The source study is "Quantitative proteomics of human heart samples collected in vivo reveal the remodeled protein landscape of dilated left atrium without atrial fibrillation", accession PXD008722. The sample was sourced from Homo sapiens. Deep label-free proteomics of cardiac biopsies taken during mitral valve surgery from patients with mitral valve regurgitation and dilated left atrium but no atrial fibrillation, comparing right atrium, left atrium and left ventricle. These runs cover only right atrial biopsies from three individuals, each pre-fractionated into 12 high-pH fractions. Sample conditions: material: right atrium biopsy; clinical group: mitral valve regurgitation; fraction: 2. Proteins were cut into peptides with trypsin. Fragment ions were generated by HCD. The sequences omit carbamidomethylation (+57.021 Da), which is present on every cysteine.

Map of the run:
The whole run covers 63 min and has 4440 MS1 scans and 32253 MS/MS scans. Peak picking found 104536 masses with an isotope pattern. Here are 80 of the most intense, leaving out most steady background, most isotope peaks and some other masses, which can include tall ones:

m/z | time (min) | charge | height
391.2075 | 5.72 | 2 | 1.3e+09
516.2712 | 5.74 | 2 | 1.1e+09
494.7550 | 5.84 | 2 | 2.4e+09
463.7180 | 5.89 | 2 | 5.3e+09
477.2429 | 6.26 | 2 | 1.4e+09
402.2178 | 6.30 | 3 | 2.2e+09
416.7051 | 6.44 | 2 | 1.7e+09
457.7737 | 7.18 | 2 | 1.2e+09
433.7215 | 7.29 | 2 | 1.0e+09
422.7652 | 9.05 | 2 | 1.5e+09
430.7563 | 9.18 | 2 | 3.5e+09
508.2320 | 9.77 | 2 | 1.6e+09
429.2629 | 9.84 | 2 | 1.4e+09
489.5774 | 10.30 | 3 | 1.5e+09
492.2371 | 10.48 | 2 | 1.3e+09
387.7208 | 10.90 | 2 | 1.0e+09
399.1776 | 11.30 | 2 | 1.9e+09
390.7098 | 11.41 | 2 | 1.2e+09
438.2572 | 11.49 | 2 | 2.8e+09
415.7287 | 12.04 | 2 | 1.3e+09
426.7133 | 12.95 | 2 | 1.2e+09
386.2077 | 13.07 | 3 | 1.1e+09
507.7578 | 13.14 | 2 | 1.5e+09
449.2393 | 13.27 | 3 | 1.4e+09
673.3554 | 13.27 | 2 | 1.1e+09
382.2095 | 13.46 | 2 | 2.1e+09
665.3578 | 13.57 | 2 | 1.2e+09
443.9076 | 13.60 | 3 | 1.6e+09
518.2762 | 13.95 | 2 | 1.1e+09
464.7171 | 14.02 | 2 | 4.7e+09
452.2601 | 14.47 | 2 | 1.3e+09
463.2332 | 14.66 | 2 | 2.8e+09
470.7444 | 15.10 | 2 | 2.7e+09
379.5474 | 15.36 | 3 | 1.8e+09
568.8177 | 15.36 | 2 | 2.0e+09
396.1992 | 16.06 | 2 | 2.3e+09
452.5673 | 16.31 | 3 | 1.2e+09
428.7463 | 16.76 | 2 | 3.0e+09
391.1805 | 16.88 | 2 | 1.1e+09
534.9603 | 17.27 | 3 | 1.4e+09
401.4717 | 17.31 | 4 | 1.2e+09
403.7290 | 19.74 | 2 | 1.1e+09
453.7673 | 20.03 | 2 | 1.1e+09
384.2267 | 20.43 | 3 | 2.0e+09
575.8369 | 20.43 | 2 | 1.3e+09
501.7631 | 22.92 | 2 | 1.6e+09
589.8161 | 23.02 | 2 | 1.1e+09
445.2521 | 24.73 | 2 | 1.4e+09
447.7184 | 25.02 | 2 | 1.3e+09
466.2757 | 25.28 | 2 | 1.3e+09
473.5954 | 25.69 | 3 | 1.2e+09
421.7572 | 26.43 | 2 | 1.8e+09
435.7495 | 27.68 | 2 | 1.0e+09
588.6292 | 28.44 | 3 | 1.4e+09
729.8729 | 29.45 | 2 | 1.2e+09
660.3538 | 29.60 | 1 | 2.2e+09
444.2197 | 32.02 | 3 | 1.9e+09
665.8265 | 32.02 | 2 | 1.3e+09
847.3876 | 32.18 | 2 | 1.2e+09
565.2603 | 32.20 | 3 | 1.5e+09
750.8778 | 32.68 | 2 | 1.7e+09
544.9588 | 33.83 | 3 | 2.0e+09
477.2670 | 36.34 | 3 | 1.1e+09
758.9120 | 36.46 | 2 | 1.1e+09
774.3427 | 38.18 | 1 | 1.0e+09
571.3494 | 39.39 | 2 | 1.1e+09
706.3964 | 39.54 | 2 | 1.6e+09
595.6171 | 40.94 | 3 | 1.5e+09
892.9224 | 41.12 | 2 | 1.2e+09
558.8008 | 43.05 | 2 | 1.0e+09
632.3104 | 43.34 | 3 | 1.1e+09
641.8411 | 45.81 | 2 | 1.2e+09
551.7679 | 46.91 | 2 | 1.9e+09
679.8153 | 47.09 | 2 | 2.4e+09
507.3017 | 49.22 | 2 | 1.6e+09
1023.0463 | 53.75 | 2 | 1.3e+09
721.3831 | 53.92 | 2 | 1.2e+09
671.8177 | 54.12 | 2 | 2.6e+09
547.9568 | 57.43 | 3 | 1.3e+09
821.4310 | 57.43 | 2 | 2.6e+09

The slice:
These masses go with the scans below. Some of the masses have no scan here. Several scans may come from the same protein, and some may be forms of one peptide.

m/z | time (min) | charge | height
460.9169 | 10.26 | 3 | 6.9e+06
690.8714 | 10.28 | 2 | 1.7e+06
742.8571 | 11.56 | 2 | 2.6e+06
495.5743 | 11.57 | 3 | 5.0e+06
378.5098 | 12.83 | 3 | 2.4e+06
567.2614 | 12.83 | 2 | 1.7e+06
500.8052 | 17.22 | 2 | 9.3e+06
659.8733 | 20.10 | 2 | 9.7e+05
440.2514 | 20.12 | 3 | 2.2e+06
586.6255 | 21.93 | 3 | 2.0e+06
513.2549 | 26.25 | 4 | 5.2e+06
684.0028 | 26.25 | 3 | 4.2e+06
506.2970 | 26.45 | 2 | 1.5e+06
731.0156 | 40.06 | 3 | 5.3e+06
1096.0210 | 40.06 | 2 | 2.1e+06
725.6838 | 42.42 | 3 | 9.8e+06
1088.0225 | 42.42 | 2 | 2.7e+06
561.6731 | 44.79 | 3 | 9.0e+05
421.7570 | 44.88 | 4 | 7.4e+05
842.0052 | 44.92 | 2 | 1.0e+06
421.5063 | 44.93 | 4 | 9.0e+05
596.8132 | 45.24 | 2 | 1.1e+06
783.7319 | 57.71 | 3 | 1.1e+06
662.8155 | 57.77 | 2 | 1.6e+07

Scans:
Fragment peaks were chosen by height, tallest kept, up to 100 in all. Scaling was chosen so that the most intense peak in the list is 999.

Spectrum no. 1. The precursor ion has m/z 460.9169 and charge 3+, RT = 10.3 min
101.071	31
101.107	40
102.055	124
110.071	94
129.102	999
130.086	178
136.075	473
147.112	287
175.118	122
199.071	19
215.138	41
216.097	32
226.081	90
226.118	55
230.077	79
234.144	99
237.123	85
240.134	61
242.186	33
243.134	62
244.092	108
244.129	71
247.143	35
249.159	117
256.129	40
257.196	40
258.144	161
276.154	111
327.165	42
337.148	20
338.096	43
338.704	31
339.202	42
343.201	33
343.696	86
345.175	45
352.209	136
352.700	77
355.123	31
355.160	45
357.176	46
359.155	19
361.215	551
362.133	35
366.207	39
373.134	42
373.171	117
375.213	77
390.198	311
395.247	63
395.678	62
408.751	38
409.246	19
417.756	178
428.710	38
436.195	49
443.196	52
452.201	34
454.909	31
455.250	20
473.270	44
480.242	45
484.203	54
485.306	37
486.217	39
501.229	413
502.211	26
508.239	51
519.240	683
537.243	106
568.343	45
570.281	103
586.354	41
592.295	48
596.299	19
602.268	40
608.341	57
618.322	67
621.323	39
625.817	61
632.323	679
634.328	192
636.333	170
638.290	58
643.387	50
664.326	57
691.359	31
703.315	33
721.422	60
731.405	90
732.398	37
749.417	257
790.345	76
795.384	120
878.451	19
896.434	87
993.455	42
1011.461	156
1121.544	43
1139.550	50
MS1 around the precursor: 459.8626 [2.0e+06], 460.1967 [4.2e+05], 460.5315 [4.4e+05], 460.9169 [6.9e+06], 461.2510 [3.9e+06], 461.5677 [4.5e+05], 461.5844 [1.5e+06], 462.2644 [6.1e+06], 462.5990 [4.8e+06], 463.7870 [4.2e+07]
Best hit: LKKDTYIENEK (0.99)
Protein: Dolichyl-diphosphooligosaccharide--protein glycosyltransferase subunit 1 (RPN1, P04843)
Peak identities: imm K at 101.107, imm E at 102.055, y1-H2O at 129.102, y1-NH3 at 130.086, imm Y at 136.075, y1 at 147.112, internal-IE-CO at 215.138, internal-EN-CO at 216.097, internal-EN-H2O at 226.081, b2 at 242.186, internal-IE at 243.134, internal-EN at 244.092, internal-KD at 244.129, internal-KK at 257.196, y2-H2O at 258.144, y2 at 276.154, internal-KDT-H2O at 327.165, internal-KDT at 345.175, internal-ENE-H2O at 355.123, internal-IEN at 357.176, b6-H2O 2+ at 366.207, internal-ENE at 373.134, y3-NH3 at 373.171, b6 2+ at 375.213, y3 at 390.198, parent-H2O 3+ at 454.909, internal-KKDT at 473.270, b4 at 485.306, internal-IENE at 486.217, y4-H2O at 501.229, y4-NH3 at 502.211, internal-KDTY at 508.239, y4 at 519.240, b5-H2O at 568.343, y9 2+ at 570.281, b5 at 586.354, y10-NH3 2+ at 625.817, y5 at 632.323, y10 2+ at 634.328, a6 at 721.422, b6-H2O at 731.405, b6-NH3 at 732.398, b6 at 749.417, y6 at 795.384, y7 at 896.434, y8-H2O at 993.455, y8 at 1011.461, y9-H2O at 1121.544, y9 at 1139.550

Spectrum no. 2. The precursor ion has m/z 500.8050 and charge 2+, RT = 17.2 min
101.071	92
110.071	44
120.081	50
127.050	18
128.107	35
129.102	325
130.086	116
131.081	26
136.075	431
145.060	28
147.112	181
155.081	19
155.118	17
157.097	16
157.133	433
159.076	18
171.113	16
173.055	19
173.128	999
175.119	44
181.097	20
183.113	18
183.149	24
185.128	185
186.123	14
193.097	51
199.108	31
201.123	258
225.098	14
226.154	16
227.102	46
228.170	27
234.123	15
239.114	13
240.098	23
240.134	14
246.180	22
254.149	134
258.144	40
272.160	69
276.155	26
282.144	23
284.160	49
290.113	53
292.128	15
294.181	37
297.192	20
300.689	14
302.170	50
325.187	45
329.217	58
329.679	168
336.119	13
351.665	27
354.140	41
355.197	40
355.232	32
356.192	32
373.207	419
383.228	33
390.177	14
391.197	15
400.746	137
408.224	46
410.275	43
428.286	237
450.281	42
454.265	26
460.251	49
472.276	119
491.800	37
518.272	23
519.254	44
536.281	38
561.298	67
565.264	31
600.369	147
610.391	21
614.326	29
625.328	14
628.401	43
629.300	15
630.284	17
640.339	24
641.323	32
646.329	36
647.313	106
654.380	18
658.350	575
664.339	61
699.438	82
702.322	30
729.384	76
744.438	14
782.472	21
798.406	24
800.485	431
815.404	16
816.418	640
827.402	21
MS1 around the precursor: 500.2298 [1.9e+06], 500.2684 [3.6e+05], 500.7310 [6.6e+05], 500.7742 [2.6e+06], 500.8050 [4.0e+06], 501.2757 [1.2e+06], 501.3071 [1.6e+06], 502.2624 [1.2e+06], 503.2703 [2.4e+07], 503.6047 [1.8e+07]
Best hit: TVTVKVPQ(deam)K (0.99)
Protein: Aldehyde dehydrogenase, mitochondrial (ALDH2, P05091)
Peak identities: y1-H2O at 129.102, y1-NH3 at 130.086, y1 at 147.112, a2 at 173.128, b2-H2O at 183.113, b2 at 201.123, y2-H2O at 258.144, y2 at 276.155, b3-H2O at 284.160, y5 2+ at 300.689, b3 at 302.170, internal-TVK at 329.217, y3-H2O at 355.197, y3 at 373.207, b4-H2O at 383.228, y7 2+ at 400.746, internal-VTVK at 428.286, y8 2+ at 450.281, y4-H2O at 454.265, y4 at 472.276, parent-H2O 2+ at 491.800, y5 at 600.369, b6-H2O at 610.391, b6 at 628.401, y6 at 699.438, y7-H2O at 782.472, y7 at 800.485

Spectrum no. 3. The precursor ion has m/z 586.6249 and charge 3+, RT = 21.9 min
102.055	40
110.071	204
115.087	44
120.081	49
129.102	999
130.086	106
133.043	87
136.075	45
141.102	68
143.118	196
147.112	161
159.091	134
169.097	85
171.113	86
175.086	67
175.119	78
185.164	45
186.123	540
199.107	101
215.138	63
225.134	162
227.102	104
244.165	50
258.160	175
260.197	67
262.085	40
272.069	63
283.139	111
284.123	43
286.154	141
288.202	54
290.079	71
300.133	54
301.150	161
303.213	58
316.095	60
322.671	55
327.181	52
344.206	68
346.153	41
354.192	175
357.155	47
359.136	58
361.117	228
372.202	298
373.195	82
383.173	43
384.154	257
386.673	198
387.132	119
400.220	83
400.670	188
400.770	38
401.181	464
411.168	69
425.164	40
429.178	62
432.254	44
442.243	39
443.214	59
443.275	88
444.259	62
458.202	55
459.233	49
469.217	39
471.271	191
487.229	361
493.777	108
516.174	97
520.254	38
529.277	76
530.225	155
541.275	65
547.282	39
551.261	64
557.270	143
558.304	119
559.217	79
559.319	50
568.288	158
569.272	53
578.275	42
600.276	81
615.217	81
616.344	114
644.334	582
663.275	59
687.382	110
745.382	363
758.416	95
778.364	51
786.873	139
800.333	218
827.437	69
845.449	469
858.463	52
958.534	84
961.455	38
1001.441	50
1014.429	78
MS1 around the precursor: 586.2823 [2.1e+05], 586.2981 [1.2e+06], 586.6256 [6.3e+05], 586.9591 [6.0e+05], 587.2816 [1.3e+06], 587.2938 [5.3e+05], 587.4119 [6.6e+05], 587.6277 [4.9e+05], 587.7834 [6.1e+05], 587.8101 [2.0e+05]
Best hit: GKCTTDHISAAGPW(ox)LK (0.70); or GKCTTDHISAAGP(ox)WLK (0.05)
The fragments leave the site open.
Protein: Aconitate hydratase, mitochondrial (ACO2, Q99798), if the peptide is right
Peak identities (first sequence): imm H at 110.071, y1-H2O at 129.102, y1-NH3 at 130.086, imm C(cam) at 133.043, y1 at 147.112, imm W at 159.091, b2-NH3 at 169.097, b2 at 186.123, y2 at 260.197, b3 at 346.153, internal-GPW(ox) at 357.155, b7 2+ at 400.670, y3-H2O at 444.259, y4 at 559.319, b12 2+ at 600.276, y5 at 616.344, b6 at 663.275, y6 at 687.382, y7 at 758.416, y14-NH3 2+ at 778.364, y14 2+ at 786.873, b7 at 800.333, y8-H2O at 827.437, y8 at 845.449, y9 at 958.534

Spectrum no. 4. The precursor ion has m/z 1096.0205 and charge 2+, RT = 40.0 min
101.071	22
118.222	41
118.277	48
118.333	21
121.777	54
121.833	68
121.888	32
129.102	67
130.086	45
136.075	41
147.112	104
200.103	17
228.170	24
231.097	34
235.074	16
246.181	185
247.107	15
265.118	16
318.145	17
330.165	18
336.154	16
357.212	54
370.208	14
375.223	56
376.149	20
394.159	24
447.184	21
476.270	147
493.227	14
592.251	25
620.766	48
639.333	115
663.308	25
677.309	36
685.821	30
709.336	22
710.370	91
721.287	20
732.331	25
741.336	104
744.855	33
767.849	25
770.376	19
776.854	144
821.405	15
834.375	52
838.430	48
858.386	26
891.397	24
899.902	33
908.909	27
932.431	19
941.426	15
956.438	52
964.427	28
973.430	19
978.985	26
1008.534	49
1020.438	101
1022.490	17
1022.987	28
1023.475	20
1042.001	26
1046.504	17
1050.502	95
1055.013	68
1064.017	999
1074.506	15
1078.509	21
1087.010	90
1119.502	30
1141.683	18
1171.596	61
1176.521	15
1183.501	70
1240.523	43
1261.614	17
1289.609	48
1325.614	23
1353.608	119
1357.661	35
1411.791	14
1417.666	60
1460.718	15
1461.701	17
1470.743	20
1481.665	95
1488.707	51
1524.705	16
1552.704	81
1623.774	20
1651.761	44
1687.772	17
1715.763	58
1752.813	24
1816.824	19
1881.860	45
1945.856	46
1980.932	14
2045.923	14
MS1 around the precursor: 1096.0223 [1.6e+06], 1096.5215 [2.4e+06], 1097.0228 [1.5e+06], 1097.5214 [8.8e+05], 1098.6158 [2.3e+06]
Best hit: M(ox)SGSGRELGEYGLQAYTEVK (0.99)
Protein: Aldehyde dehydrogenase, mitochondrial (ALDH2, P05091)
Peak identities: imm Q at 101.071, y1-H2O at 129.102, y1-NH3 at 130.086, imm Y at 136.075, y1 at 147.112, internal-QA at 200.103, y2-H2O at 228.170, internal-TE at 231.097, b2 at 235.074, y2 at 246.181, internal-YT-H2O at 247.107, internal-YT at 265.118, internal-AYT-H2O at 318.145, internal-TEV at 330.165, internal-AYT at 336.154, y3-H2O at 357.212, internal-GLQA at 370.208, y3 at 375.223, internal-YTE-H2O at 376.149, internal-YTE at 394.159, y4 at 476.270, internal-YTEV at 493.227, b6 at 592.251, b12 2+ at 620.766, y5 at 639.333, b13 2+ at 677.309, y6 at 710.370, b7 at 721.287, b14-H2O 2+ at 732.331, b14 2+ at 741.336, b15-H2O 2+ at 767.849, b8-CH4SO at 770.376, b15 2+ at 776.854, y7-NH3 at 821.405, b8 at 834.375, y7 at 838.430, b16 2+ at 858.386, b9 at 891.397, b17-H2O 2+ at 899.902, b17 2+ at 908.909, b10-CH4SO at 956.438, b18-H2O 2+ at 964.427, b18 2+ at 973.430, y18 2+ at 978.985, y9 at 1008.534, b10 at 1020.438, parent-CH4SO 2+ at 1064.017, parent-H2O 2+ at 1087.010, b11-CH4SO at 1119.502, y10 at 1171.596, b12-CH4SO at 1176.521, b11 at 1183.501, b12 at 1240.523, b13-CH4SO at 1289.609, a13 at 1325.614, b13 at 1353.608, y12 at 1357.661, b14-CH4SO at 1417.666, y13 at 1470.743, b14 at 1481.665, b15-CH4SO at 1488.707, a15 at 1524.705, b15 at 1552.704, b16-CH4SO at 1651.761, a16 at 1687.772, b16 at 1715.763, b17-CH4SO at 1752.813, b17 at 1816.824, b18-CH4SO at 1881.860, b18 at 1945.856, b19-CH4SO at 1980.932

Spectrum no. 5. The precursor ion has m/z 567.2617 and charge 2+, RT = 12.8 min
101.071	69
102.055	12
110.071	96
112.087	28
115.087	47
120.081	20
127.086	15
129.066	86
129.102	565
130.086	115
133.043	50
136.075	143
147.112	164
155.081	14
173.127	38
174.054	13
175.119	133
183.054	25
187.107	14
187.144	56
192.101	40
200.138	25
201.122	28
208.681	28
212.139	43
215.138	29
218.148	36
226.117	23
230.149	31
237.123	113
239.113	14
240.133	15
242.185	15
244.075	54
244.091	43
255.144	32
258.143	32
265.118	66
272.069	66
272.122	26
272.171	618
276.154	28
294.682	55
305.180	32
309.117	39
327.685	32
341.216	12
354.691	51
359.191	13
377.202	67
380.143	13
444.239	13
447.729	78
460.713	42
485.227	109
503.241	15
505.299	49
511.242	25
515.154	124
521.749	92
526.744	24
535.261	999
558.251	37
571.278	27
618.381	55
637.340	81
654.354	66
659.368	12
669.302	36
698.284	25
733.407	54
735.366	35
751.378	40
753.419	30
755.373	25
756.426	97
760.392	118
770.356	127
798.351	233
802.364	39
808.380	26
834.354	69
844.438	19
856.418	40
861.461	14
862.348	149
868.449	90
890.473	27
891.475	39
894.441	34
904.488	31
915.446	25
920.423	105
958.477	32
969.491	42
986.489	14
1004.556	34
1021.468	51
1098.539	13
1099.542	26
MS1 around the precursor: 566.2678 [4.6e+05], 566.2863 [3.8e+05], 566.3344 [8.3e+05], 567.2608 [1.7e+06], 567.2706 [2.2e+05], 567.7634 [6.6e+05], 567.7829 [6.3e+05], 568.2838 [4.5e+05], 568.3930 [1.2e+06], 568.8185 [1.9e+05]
Best hit: M(ox)W(diox)NPREPR (0.90)
Protein: Transmembrane protein 143 (TMEM143, Q96AN5)
Peak identities: imm E at 102.055, imm R-NH3 at 112.087, y1 at 175.119, y2-NH3 at 255.144, y2 at 272.171, y5 2+ at 327.685, y7-NH3 2+ at 485.227, parent-CH4SO 2+ at 535.261, parent-H2O 2+ at 558.251, y5-NH3 at 637.340, y6-NH3 at 751.378, b6-CH4SO at 798.351, a6 at 834.354, b6 at 862.348

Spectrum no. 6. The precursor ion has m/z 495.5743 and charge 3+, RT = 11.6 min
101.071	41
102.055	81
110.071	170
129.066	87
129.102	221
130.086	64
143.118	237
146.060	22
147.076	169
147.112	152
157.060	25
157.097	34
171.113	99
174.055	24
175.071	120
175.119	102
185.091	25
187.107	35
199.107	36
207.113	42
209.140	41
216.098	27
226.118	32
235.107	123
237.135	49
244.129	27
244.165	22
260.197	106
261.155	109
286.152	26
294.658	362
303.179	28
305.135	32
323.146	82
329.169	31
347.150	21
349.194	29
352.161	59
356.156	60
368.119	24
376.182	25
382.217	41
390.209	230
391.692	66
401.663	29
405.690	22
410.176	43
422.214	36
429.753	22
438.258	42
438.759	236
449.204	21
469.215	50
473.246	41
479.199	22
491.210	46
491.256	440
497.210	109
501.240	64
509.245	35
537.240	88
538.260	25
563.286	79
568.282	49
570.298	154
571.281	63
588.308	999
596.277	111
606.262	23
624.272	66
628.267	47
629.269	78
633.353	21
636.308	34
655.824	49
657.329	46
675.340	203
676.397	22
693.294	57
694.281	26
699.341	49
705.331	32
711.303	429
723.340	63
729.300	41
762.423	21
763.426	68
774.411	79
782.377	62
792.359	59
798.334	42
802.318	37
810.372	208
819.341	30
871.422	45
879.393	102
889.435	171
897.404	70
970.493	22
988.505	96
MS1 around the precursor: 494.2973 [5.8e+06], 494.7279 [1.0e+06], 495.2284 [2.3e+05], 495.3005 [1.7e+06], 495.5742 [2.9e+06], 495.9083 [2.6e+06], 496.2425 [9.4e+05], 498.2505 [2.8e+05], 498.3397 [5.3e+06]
Best hit: SSGQHVDVSPTSQR (0.99)
Protein: Aconitate hydratase, mitochondrial (ACO2, Q99798)
Peak identities: imm Q at 101.071, imm H at 110.071, a2 at 147.076, b2-H2O at 157.060, internal-SP-CO at 157.097, internal-PT-CO at 171.113, b2 at 175.071, y1 at 175.119, internal-SP at 185.091, internal-VS at 187.107, internal-PT at 199.107, internal-HV-CO at 209.140, internal-SQ at 216.098, internal-HV at 237.135, y2-NH3 at 286.152, y5 2+ at 294.658, y2 at 303.179, internal-GQH at 323.146, y6-H2O 2+ at 329.169, b7-H2O 2+ at 347.150, internal-HVD at 352.161, b7 2+ at 356.156, y3 at 390.209, b8 2+ at 405.690, internal-SGQH at 410.176, internal-GQHV at 422.214, b9 2+ at 449.204, a5 at 469.215, y4-H2O at 473.246, b5-H2O at 479.199, y4 at 491.256, b5 at 497.210, y10 2+ at 563.286, a6 at 568.282, y5-H2O at 570.298, y5-NH3 at 571.281, y5 at 588.308, b6 at 596.277, y12 2+ at 655.824, y6-H2O at 657.329, y6 at 675.340, b7-H2O at 693.294, b7-NH3 at 694.281, y13 2+ at 699.341, b7 at 711.303, y7 at 774.411, a8 at 782.377, b8-H2O at 792.359, b8 at 810.372, y8-H2O at 871.422, b9-H2O at 879.393, y8 at 889.435, b9 at 897.404, y9-H2O at 970.493, y9 at 988.505

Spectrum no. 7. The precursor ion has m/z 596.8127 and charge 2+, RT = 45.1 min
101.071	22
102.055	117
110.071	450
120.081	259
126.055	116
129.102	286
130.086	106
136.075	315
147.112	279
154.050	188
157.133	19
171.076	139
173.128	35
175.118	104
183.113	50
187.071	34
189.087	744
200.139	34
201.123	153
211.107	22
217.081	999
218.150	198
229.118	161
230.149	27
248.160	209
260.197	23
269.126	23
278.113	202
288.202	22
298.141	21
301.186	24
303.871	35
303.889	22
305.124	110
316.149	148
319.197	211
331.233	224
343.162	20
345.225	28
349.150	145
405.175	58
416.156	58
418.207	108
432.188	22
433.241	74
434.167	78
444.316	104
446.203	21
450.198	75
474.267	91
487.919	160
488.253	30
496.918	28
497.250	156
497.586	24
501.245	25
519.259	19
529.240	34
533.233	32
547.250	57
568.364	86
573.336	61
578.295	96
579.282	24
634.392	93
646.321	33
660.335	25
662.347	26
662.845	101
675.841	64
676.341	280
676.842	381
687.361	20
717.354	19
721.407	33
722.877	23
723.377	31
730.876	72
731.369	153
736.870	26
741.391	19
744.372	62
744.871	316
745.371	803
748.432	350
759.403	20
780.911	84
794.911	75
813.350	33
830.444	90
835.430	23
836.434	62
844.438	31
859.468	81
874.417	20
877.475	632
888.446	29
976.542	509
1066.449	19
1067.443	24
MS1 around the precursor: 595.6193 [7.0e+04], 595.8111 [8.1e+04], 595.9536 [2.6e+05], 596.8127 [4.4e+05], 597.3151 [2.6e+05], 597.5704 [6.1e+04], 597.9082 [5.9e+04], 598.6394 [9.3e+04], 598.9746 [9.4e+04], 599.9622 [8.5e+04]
Best hit: SEVENW(kyn)LLAK (0.90)
Protein: Transmembrane protein 143 (TMEM143, Q96AN5)
Peak identities: imm E at 102.055, y1-H2O at 129.102, y1-NH3 at 130.086, y1 at 147.112, a2 at 189.087, y2-H2O at 200.139, y2-NH3 at 201.123, b2 at 217.081, y2 at 218.150, b3-H2O at 298.141, b3 at 316.149, y3 at 331.233, internal-VEN at 343.162, internal-ENW(kyn)-H2O at 416.156, internal-NW(kyn)L at 418.207, internal-ENW(kyn) at 434.167, y4 at 444.316, internal-VENW(kyn) at 533.233, internal-ENW(kyn)L at 547.250, y5 at 634.392, y6 at 748.432, y7-H2O at 859.468, y7 at 877.475, y8 at 976.542

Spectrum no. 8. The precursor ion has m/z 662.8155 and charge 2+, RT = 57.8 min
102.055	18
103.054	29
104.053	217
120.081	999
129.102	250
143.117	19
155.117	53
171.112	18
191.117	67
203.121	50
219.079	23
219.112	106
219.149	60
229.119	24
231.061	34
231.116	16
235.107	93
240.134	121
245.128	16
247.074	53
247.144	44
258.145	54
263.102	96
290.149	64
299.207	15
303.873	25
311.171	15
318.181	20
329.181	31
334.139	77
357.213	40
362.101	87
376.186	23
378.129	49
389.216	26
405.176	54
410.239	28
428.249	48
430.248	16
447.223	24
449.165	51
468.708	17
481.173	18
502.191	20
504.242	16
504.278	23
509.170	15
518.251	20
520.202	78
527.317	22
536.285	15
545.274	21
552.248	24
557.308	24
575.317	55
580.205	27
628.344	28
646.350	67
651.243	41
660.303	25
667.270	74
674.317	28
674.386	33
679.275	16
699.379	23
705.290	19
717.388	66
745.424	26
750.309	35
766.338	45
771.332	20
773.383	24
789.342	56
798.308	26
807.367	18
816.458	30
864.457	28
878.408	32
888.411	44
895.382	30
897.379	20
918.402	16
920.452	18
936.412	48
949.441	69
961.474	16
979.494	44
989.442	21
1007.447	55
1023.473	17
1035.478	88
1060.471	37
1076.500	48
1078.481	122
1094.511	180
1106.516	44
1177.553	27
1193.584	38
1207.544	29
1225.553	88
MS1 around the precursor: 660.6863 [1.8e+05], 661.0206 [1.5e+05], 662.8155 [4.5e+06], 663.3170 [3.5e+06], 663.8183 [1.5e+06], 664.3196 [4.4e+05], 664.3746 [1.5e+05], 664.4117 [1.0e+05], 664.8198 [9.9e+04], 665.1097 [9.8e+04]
Best hit: no peptide assigned

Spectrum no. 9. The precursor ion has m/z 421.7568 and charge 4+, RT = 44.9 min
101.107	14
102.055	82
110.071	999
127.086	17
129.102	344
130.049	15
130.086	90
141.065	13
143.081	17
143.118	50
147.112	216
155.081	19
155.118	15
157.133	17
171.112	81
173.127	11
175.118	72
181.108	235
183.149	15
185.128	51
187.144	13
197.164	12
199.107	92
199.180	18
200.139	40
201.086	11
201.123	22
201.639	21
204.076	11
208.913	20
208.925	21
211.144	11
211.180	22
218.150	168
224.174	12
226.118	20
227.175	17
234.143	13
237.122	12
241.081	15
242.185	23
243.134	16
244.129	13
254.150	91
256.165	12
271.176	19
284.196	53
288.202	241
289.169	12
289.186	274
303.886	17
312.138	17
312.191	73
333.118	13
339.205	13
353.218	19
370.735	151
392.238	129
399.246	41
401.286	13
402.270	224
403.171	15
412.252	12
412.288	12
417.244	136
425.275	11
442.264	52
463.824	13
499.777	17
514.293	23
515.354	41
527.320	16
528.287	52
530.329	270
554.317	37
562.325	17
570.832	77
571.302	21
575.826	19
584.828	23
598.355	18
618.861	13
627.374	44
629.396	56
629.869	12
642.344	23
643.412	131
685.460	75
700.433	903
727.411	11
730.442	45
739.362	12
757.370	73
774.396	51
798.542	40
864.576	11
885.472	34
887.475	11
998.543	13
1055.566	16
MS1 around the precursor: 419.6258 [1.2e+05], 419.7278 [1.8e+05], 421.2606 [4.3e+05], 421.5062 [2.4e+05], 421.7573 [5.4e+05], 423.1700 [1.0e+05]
Best hit: KLEAEADKIGLLLAAK with an M+1 precursor (0.99)
Protein: Metalloendopeptidase OMA1, mitochondrial (OMA1, Q96E52)
Peak identities: a1 at 101.107, imm E at 102.055, y1-H2O at 129.102, y1-NH3 at 130.086, y1 at 147.112, y2-H2O at 200.139, y2-NH3 at 201.123, y4 2+ at 201.639, y2 at 218.150, b2-H2O at 224.174, b2 at 242.185, internal-LAA at 256.165, y3-H2O at 271.176, internal-IGL at 284.196, y3 at 289.186, b3-H2O at 353.218, y4 at 402.270, internal-KIGL at 412.288, parent-NH3 4+ at 417.244, b4 at 442.264, y9 2+ at 463.824, b9 2+ at 499.777, y5 at 515.354, b10 2+ at 528.287, b5 at 571.302, b11-H2O 2+ at 575.826, b11 2+ at 584.828, b6 at 642.344, y7 at 685.460, b7-H2O at 739.362, b7 at 757.370, y8 at 798.542, b8 at 885.472, b9 at 998.543, b10 at 1055.566

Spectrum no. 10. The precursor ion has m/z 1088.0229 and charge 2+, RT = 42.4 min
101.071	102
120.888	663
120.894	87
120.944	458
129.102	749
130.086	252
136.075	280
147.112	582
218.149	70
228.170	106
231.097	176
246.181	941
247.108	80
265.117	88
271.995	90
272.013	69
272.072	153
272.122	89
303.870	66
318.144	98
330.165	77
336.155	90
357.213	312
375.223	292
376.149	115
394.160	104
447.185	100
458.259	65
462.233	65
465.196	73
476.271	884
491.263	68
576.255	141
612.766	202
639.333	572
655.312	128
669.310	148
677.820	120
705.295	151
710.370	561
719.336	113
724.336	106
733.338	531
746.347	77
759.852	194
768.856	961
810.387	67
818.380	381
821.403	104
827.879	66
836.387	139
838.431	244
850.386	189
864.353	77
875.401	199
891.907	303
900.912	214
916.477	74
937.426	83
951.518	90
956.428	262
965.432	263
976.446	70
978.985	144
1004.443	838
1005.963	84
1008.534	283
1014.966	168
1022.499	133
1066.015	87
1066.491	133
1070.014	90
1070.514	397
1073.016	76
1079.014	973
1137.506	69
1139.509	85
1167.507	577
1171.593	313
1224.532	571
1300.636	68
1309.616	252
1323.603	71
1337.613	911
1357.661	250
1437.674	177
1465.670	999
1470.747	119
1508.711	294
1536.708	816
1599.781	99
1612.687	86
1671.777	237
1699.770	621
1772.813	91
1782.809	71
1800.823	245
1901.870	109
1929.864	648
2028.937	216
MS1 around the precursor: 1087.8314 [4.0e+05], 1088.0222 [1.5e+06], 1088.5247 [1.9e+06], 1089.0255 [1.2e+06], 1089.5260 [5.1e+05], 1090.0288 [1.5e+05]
Relative to scan 4, this peptide measures about 16.00 Da lighter. Recurring here: that scan's y5, y6, y7, y9, y10, y12, y13 and y18 2+. Shifted by that mass: that scan's b6 to 576.255, b7 to 705.295, b8 to 818.380, b9 to 875.401, b10 to 1004.443.
Best hit: MSGSGRELGEYGLQAYTEVK (0.99)
Protein: Aldehyde dehydrogenase, mitochondrial (ALDH2, P05091)
Peak identities: imm Q at 101.071, y1-H2O at 129.102, y1-NH3 at 130.086, imm Y at 136.075, y1 at 147.112, y2-H2O at 228.170, internal-TE at 231.097, y2 at 246.181, internal-YT-H2O at 247.108, internal-YT at 265.117, internal-AYT-H2O at 318.144, internal-TEV at 330.165, internal-AYT at 336.155, y3-H2O at 357.213, y3 at 375.223, internal-YTE-H2O at 376.149, internal-YTE at 394.160, y4-H2O at 458.259, internal-YGLQ at 462.233, internal-AYTE at 465.196, y4 at 476.271, b6 at 576.255, b12 2+ at 612.766, y5 at 639.333, b13 2+ at 669.310, b7 at 705.295, y6 at 710.370, b14-H2O 2+ at 724.336, b14 2+ at 733.338, b15-H2O 2+ at 759.852, b15 2+ at 768.856, b8 at 818.380, y7-NH3 at 821.403, y7 at 838.431, b16 2+ at 850.386, b9 at 875.401, b17-H2O 2+ at 891.907, b17 2+ at 900.912, y8 at 951.518, b18-H2O 2+ at 956.428, b18 2+ at 965.432, a10 at 976.446, y18 2+ at 978.985, b10 at 1004.443, b19-H2O 2+ at 1005.963, y9 at 1008.534, b19 2+ at 1014.966, y19 2+ at 1022.499, parent-H2O 2+ at 1079.014, a11 at 1139.509, b11 at 1167.507, y10 at 1171.593, b12 at 1224.532, y11 at 1300.636, a13 at 1309.616, b13 at 1337.613, y12 at 1357.661, a14 at 1437.674, b14 at 1465.670, y13 at 1470.747, a15 at 1508.711, b15 at 1536.708, y14 at 1599.781, a16 at 1671.777, b16 at 1699.770, a17 at 1772.813, b17-H2O at 1782.809, b17 at 1800.823, a18 at 1901.870, b18 at 1929.864, b19 at 2028.937

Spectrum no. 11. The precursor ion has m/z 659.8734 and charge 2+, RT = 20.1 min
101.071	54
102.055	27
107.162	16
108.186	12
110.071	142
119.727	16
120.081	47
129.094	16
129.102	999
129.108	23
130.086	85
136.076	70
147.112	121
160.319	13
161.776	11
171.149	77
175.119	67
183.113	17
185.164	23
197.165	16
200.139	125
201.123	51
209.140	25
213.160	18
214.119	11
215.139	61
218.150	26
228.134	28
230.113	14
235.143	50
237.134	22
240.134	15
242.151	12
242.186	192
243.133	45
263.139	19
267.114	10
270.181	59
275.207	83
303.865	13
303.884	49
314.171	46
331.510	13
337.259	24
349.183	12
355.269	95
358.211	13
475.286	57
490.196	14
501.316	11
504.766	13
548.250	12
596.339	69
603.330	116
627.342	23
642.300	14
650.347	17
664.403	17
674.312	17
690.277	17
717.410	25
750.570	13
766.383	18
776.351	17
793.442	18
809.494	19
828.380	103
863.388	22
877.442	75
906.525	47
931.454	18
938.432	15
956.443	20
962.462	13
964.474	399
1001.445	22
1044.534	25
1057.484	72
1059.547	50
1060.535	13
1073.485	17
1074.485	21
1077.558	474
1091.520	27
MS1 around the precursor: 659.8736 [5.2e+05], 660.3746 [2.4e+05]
Best hit: LKISCLEAEKK (0.99)
Protein: Isoform 2 of Exocyst complex component 1 (EXOC1, Q9NV70-2) (or a close relative)
Peak identities: imm E at 102.055, y1-H2O at 129.102, y1-NH3 at 130.086, y1 at 147.112, b2 at 242.186, y2 at 275.207, internal-LEA at 314.171, b3-H2O at 337.259, b3 at 355.269, b6 2+ at 358.211, y4 at 475.286, internal-SCLE at 490.196, y10 2+ at 603.330, y6 at 717.410, y7 at 877.442, y8 at 964.474, b9 at 1044.534, y9-H2O at 1059.547, y9-NH3 at 1060.535, y9 at 1077.558

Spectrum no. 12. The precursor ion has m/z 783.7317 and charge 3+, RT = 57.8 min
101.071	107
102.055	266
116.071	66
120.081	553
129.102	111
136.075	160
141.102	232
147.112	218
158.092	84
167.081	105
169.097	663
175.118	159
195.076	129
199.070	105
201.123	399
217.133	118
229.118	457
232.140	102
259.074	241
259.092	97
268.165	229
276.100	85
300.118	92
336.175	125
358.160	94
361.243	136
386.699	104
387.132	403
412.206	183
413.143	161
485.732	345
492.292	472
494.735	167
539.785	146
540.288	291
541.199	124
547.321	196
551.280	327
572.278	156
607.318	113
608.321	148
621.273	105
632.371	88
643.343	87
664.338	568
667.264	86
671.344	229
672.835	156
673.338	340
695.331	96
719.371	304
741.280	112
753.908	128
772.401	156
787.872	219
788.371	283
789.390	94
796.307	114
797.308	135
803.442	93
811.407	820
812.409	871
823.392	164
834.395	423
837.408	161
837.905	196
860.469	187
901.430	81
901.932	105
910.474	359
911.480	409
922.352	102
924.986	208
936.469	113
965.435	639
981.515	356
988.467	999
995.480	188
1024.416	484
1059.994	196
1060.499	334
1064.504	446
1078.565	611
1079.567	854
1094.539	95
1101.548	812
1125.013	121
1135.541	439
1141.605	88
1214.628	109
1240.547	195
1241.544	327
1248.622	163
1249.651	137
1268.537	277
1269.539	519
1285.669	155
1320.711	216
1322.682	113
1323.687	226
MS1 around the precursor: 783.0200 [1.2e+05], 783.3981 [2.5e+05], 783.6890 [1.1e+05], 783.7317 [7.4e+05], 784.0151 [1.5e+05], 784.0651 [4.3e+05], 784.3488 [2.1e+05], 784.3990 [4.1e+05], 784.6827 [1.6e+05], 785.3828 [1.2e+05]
Best hit: RSDNVVTSELLAVMDGDWTLK (0.99)
Protein: Prostaglandin F2 receptor negative regulator (PTGFRN, Q9P2B2)
Peak identities: imm E at 102.055, y1-H2O at 129.102, y1 at 147.112, b6 2+ at 336.175, y3 at 361.243, b7 2+ at 386.699, b9-H2O 2+ at 485.732, b9 2+ at 494.735, y4 at 547.321, b10 2+ at 551.280, b5 at 572.278, b12 2+ at 643.343, y18 3+ at 664.338, b6 at 671.344, y6 at 719.371, y14 2+ at 789.390, y7 at 834.395, b17 2+ at 901.932, y8 at 965.435, b9 at 988.467, y9 at 1064.504, b10 at 1101.548, y10 at 1135.541, b11 at 1214.628, y11 at 1248.622, b12 at 1285.669

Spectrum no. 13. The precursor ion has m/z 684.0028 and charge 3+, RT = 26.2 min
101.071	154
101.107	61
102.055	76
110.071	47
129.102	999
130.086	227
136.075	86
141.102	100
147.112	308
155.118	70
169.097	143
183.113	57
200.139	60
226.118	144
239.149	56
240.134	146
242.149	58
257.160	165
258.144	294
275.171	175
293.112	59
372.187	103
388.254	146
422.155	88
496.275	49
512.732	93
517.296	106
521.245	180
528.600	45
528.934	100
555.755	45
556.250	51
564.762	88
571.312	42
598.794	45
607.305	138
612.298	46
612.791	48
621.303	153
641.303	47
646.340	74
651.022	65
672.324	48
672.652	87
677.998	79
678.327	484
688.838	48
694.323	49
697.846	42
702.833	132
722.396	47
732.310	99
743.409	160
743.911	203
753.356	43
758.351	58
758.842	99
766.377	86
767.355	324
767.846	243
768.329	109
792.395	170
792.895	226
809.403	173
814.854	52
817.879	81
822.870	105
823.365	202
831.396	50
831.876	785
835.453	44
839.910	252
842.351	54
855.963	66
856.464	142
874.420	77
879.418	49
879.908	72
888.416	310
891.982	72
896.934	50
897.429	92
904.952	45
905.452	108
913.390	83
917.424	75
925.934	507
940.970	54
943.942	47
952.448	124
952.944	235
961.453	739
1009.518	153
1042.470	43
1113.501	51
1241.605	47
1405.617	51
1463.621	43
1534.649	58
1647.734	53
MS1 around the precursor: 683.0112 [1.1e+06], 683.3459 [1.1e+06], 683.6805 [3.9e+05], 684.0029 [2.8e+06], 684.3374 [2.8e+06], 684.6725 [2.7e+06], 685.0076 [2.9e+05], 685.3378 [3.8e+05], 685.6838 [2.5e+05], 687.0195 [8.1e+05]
Best hit: KAGDFHRNDSIYEELQK (0.99)
Protein: Bis(5'-adenosyl)-triphosphatase (FHIT, P49789)
Peak identities: imm Q at 101.071, a1 at 101.107, imm E at 102.055, imm H at 110.071, y1-H2O at 129.102, y1-NH3 at 130.086, imm Y at 136.075, y1 at 147.112, b2-NH3 at 183.113, b2 at 200.139, b3-H2O at 239.149, b3-NH3 at 240.134, internal-LQ at 242.149, b3 at 257.160, y2-NH3 at 258.144, y2 at 275.171, internal-YE at 293.112, b4 at 372.187, y3 at 388.254, internal-YEE at 422.155, b9-NH3 2+ at 512.732, y4 at 517.296, b9 2+ at 521.245, b10-H2O 2+ at 555.755, b10-NH3 2+ at 556.250, b10 2+ at 564.762, b11-H2O 2+ at 612.298, b11-NH3 2+ at 612.791, b11 2+ at 621.303, y16 3+ at 641.303, y5 at 646.340, parent-H2O 3+ at 677.998, parent-NH3 3+ at 678.327, y11-H2O 2+ at 688.838, b12-NH3 2+ at 694.323, y11 2+ at 697.846, b12 2+ at 702.833, b13-H2O 2+ at 758.351, b13-NH3 2+ at 758.842, y12 2+ at 766.377, b13 2+ at 767.355, y6 at 809.403, b14-H2O 2+ at 822.870, b14-NH3 2+ at 823.365, y13-NH3 2+ at 831.396, b14 2+ at 831.876, y13 2+ at 839.910, b15-H2O 2+ at 879.418, b15-NH3 2+ at 879.908, b15 2+ at 888.416, y14 2+ at 897.429, y7-NH3 at 905.452, y15-NH3 2+ at 917.424, y15 2+ at 925.934, b16-NH3 2+ at 943.942, b16 2+ at 952.448, y16-NH3 2+ at 952.944, y16 2+ at 961.453, y8 at 1009.518, b11 at 1241.605

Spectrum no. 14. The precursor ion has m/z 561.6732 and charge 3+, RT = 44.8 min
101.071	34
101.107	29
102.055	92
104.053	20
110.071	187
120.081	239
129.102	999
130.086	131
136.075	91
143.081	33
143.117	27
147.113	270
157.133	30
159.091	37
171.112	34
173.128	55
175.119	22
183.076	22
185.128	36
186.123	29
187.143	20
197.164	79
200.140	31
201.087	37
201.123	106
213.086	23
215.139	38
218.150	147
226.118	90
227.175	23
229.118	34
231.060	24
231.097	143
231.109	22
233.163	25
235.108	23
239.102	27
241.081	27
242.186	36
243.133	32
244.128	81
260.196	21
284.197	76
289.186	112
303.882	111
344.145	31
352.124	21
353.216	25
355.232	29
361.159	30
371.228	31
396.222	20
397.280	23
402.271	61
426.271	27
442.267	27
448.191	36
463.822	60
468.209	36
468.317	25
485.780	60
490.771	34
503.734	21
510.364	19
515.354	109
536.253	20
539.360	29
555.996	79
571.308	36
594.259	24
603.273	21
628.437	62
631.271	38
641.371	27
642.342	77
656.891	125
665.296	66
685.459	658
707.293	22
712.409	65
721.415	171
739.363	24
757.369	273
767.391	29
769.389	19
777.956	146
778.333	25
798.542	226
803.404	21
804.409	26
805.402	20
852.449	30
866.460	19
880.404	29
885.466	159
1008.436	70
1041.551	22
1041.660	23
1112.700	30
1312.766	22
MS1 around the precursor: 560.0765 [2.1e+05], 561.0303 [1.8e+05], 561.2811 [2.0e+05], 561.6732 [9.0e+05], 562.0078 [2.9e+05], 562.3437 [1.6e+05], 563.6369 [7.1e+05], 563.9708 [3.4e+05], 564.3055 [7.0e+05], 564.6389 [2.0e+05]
Best hit: KLEAEADKIGLLLAAK (0.99)
Protein: Metalloendopeptidase OMA1, mitochondrial (OMA1, Q96E52)
Peak identities: a1 at 101.107, imm E at 102.055, y1-H2O at 129.102, y1-NH3 at 130.086, internal-AA at 143.081, internal-IG-CO at 143.117, y1 at 147.113, internal-LA-CO at 157.133, internal-IG at 171.112, internal-EA-H2O at 183.076, internal-LA at 185.128, y2-H2O at 200.140, internal-EA at 201.087, y2-NH3 at 201.123, internal-LE-CO at 215.139, y2 at 218.150, internal-LL at 227.175, b2 at 242.186, internal-LE at 243.133, internal-DK at 244.128, internal-IGL at 284.197, y3 at 289.186, b3-H2O at 353.216, b3 at 371.228, internal-IGLL at 397.280, y4 at 402.271, b4 at 442.267, y9 2+ at 463.822, b9-H2O 2+ at 490.771, y5 at 515.354, parent-NH3 3+ at 555.996, b5 at 571.308, y6 at 628.437, b12 2+ at 641.371, b6 at 642.342, y13 2+ at 656.891, y7 at 685.459, y14-H2O 2+ at 712.409, y14 2+ at 721.415, b7-H2O at 739.363, b7 at 757.369, y15 2+ at 777.956, y8 at 798.542, b8 at 885.466, y10 at 1041.660, y11 at 1112.700, y13 at 1312.766

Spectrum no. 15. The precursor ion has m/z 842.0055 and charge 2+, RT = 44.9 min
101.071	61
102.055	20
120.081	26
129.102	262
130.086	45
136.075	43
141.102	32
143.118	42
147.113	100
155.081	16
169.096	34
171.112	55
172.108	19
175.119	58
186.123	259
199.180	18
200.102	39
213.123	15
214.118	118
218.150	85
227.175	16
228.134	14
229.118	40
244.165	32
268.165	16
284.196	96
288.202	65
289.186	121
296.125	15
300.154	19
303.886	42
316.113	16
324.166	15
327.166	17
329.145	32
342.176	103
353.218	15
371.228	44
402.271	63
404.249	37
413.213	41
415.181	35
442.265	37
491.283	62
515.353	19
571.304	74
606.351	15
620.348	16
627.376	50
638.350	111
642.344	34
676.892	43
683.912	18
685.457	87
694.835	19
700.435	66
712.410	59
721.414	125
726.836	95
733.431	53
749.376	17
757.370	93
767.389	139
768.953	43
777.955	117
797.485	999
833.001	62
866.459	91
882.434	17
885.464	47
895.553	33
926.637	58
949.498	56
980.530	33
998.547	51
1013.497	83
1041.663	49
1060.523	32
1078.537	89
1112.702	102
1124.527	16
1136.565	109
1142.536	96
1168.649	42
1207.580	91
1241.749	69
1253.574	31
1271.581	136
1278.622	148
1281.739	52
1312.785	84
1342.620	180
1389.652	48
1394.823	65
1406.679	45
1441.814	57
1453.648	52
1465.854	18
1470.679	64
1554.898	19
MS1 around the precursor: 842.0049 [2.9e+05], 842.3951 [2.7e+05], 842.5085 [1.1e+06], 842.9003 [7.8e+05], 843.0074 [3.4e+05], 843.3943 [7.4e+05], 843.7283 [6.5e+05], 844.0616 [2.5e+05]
The same neutral mass as scan 14, in a different charge state and at about the same time. Shared peaks include that scan's y4, y5, y7, y10, y11, y13, y14 2+ and y15 2+.
Best hit: KLEAEADKIGLLLAAK (0.99)
Protein: Metalloendopeptidase OMA1, mitochondrial (OMA1, Q96E52)
Peak identities: imm E at 102.055, y1-H2O at 129.102, y1-NH3 at 130.086, y1 at 147.113, y2 at 218.150, internal-IGL at 284.196, y3 at 289.186, internal-EAD at 316.113, b3-H2O at 353.218, b3 at 371.228, y4 at 402.271, b4 at 442.265, y5 at 515.353, b5 at 571.304, b6 at 642.344, y7 at 685.457, y14-H2O 2+ at 712.410, y14 2+ at 721.414, b14 2+ at 733.431, b7 at 757.370, b15 2+ at 768.953, y15 2+ at 777.955, parent-H2O 2+ at 833.001, b8 at 885.464, y9 at 926.637, b9-H2O at 980.530, b9 at 998.547, y10 at 1041.663, y11 at 1112.702, b11 at 1168.649, y12 at 1241.749, b12 at 1281.739, y13 at 1312.785, b13 at 1394.823, y14 at 1441.814, b14 at 1465.854, y15 at 1554.898
Likely also present: NVQAEEM(ox)VEFSSGLK, charge 2, m/z 842.40; its peaks: b2 at 214.118, b3 at 342.176, y4 at 404.249, b4 at 413.213, y5 at 491.283, y6 at 638.350, y7 at 767.389, y8 at 866.459, y9 at 1013.497, y10 at 1142.536, y11 at 1271.581, y12 at 1342.620, y13 at 1470.679

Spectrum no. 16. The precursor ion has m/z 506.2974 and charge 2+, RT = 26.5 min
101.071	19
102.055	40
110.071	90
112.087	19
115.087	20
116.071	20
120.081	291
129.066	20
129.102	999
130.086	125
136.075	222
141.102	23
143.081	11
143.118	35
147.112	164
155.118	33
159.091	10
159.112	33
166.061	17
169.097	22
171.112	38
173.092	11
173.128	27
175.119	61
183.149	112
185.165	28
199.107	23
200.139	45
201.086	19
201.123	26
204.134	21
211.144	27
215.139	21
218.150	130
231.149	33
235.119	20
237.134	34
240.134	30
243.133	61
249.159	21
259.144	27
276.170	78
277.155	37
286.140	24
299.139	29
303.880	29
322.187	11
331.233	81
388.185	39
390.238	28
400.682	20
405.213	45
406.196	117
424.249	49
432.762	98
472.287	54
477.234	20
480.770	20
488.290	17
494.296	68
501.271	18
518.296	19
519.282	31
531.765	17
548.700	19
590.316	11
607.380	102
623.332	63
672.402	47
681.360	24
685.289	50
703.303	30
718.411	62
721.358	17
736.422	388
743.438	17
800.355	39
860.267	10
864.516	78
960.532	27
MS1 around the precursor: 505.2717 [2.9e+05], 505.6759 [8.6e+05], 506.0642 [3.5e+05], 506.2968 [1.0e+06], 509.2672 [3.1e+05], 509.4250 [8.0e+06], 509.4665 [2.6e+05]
Best hit: FKELYLAK (0.99)
Protein: Rab GTPase-binding effector protein 1 (RABEP1, Q15276)
Peak identities: imm E at 102.055, imm F at 120.081, y1-H2O at 129.102, y1-NH3 at 130.086, imm Y at 136.075, y1 at 147.112, y2-H2O at 200.139, y2-NH3 at 201.123, internal-EL-CO at 215.139, y2 at 218.150, internal-EL at 243.133, internal-LY-CO at 249.159, b2-NH3 at 259.144, b2 at 276.170, internal-LY at 277.155, y3 at 331.233, b3-NH3 at 388.185, internal-LYL at 390.238, b3 at 405.213, internal-ELY at 406.196, y7-NH3 2+ at 424.249, y7 2+ at 432.762, y4 at 494.296, b4-NH3 at 501.271, b4 at 518.296, internal-ELYL at 519.282, y5 at 607.380, b5 at 681.360, y6-H2O at 718.411, y6 at 736.422, y7 at 864.516

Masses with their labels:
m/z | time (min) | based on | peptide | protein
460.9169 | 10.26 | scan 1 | LKKDTYIENEK | RPN1
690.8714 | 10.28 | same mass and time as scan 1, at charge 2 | LKKDTYIENEK | RPN1
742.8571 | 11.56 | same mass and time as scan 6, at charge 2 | SSGQHVDVSPTSQR | ACO2
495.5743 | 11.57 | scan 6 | SSGQHVDVSPTSQR | ACO2
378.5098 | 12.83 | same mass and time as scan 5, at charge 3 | M(ox)W(diox)NPREPR | TMEM143
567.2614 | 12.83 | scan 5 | M(ox)W(diox)NPREPR | TMEM143
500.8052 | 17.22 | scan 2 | TVTVKVPQ(deam)K | ALDH2
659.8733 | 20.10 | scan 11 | LKISCLEAEKK | EXOC1 (or a close relative)
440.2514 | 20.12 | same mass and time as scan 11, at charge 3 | LKISCLEAEKK | EXOC1 (or a close relative)
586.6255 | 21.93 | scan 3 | GKCTTDHISAAGPW(ox)LK (uncertain) | ACO2, if the peptide is right
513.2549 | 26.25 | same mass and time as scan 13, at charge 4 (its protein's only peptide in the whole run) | KAGDFHRNDSIYEELQK | FHIT (rests on one peptide)
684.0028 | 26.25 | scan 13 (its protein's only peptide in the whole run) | KAGDFHRNDSIYEELQK | FHIT (rests on one peptide)
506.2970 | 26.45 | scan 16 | FKELYLAK | RABEP1
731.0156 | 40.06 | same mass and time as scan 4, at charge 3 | M(ox)SGSGRELGEYGLQAYTEVK | ALDH2
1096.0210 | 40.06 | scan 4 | M(ox)SGSGRELGEYGLQAYTEVK | ALDH2
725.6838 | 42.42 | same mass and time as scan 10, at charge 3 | MSGSGRELGEYGLQAYTEVK | ALDH2
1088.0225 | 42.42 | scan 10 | MSGSGRELGEYGLQAYTEVK | ALDH2
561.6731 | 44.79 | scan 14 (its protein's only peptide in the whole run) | KLEAEADKIGLLLAAK | OMA1 (rests on one peptide)
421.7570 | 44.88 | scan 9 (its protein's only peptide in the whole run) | KLEAEADKIGLLLAAK with an M+1 precursor | OMA1 (rests on one peptide)
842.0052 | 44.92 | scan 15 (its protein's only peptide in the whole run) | KLEAEADKIGLLLAAK | OMA1 (rests on one peptide)
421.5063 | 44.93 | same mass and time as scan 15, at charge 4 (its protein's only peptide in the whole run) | KLEAEADKIGLLLAAK | OMA1 (rests on one peptide)
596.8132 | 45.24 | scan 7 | SEVENW(kyn)LLAK | TMEM143
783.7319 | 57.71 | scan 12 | RSDNVVTSELLAVMDGDWTLK | PTGFRN
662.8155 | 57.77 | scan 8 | unknown | -

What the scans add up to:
- Scans 2, 4 and 10: 2 peptides of Aldehyde dehydrogenase, mitochondrial (ALDH2, P05091). These scans cover residues 487-515 of its 517 residues.
- Scans 5 and 7: 2 peptides of Transmembrane protein 143 (TMEM143, Q96AN5). These scans cover residues 57-64 and 396-405 of its 459 residues.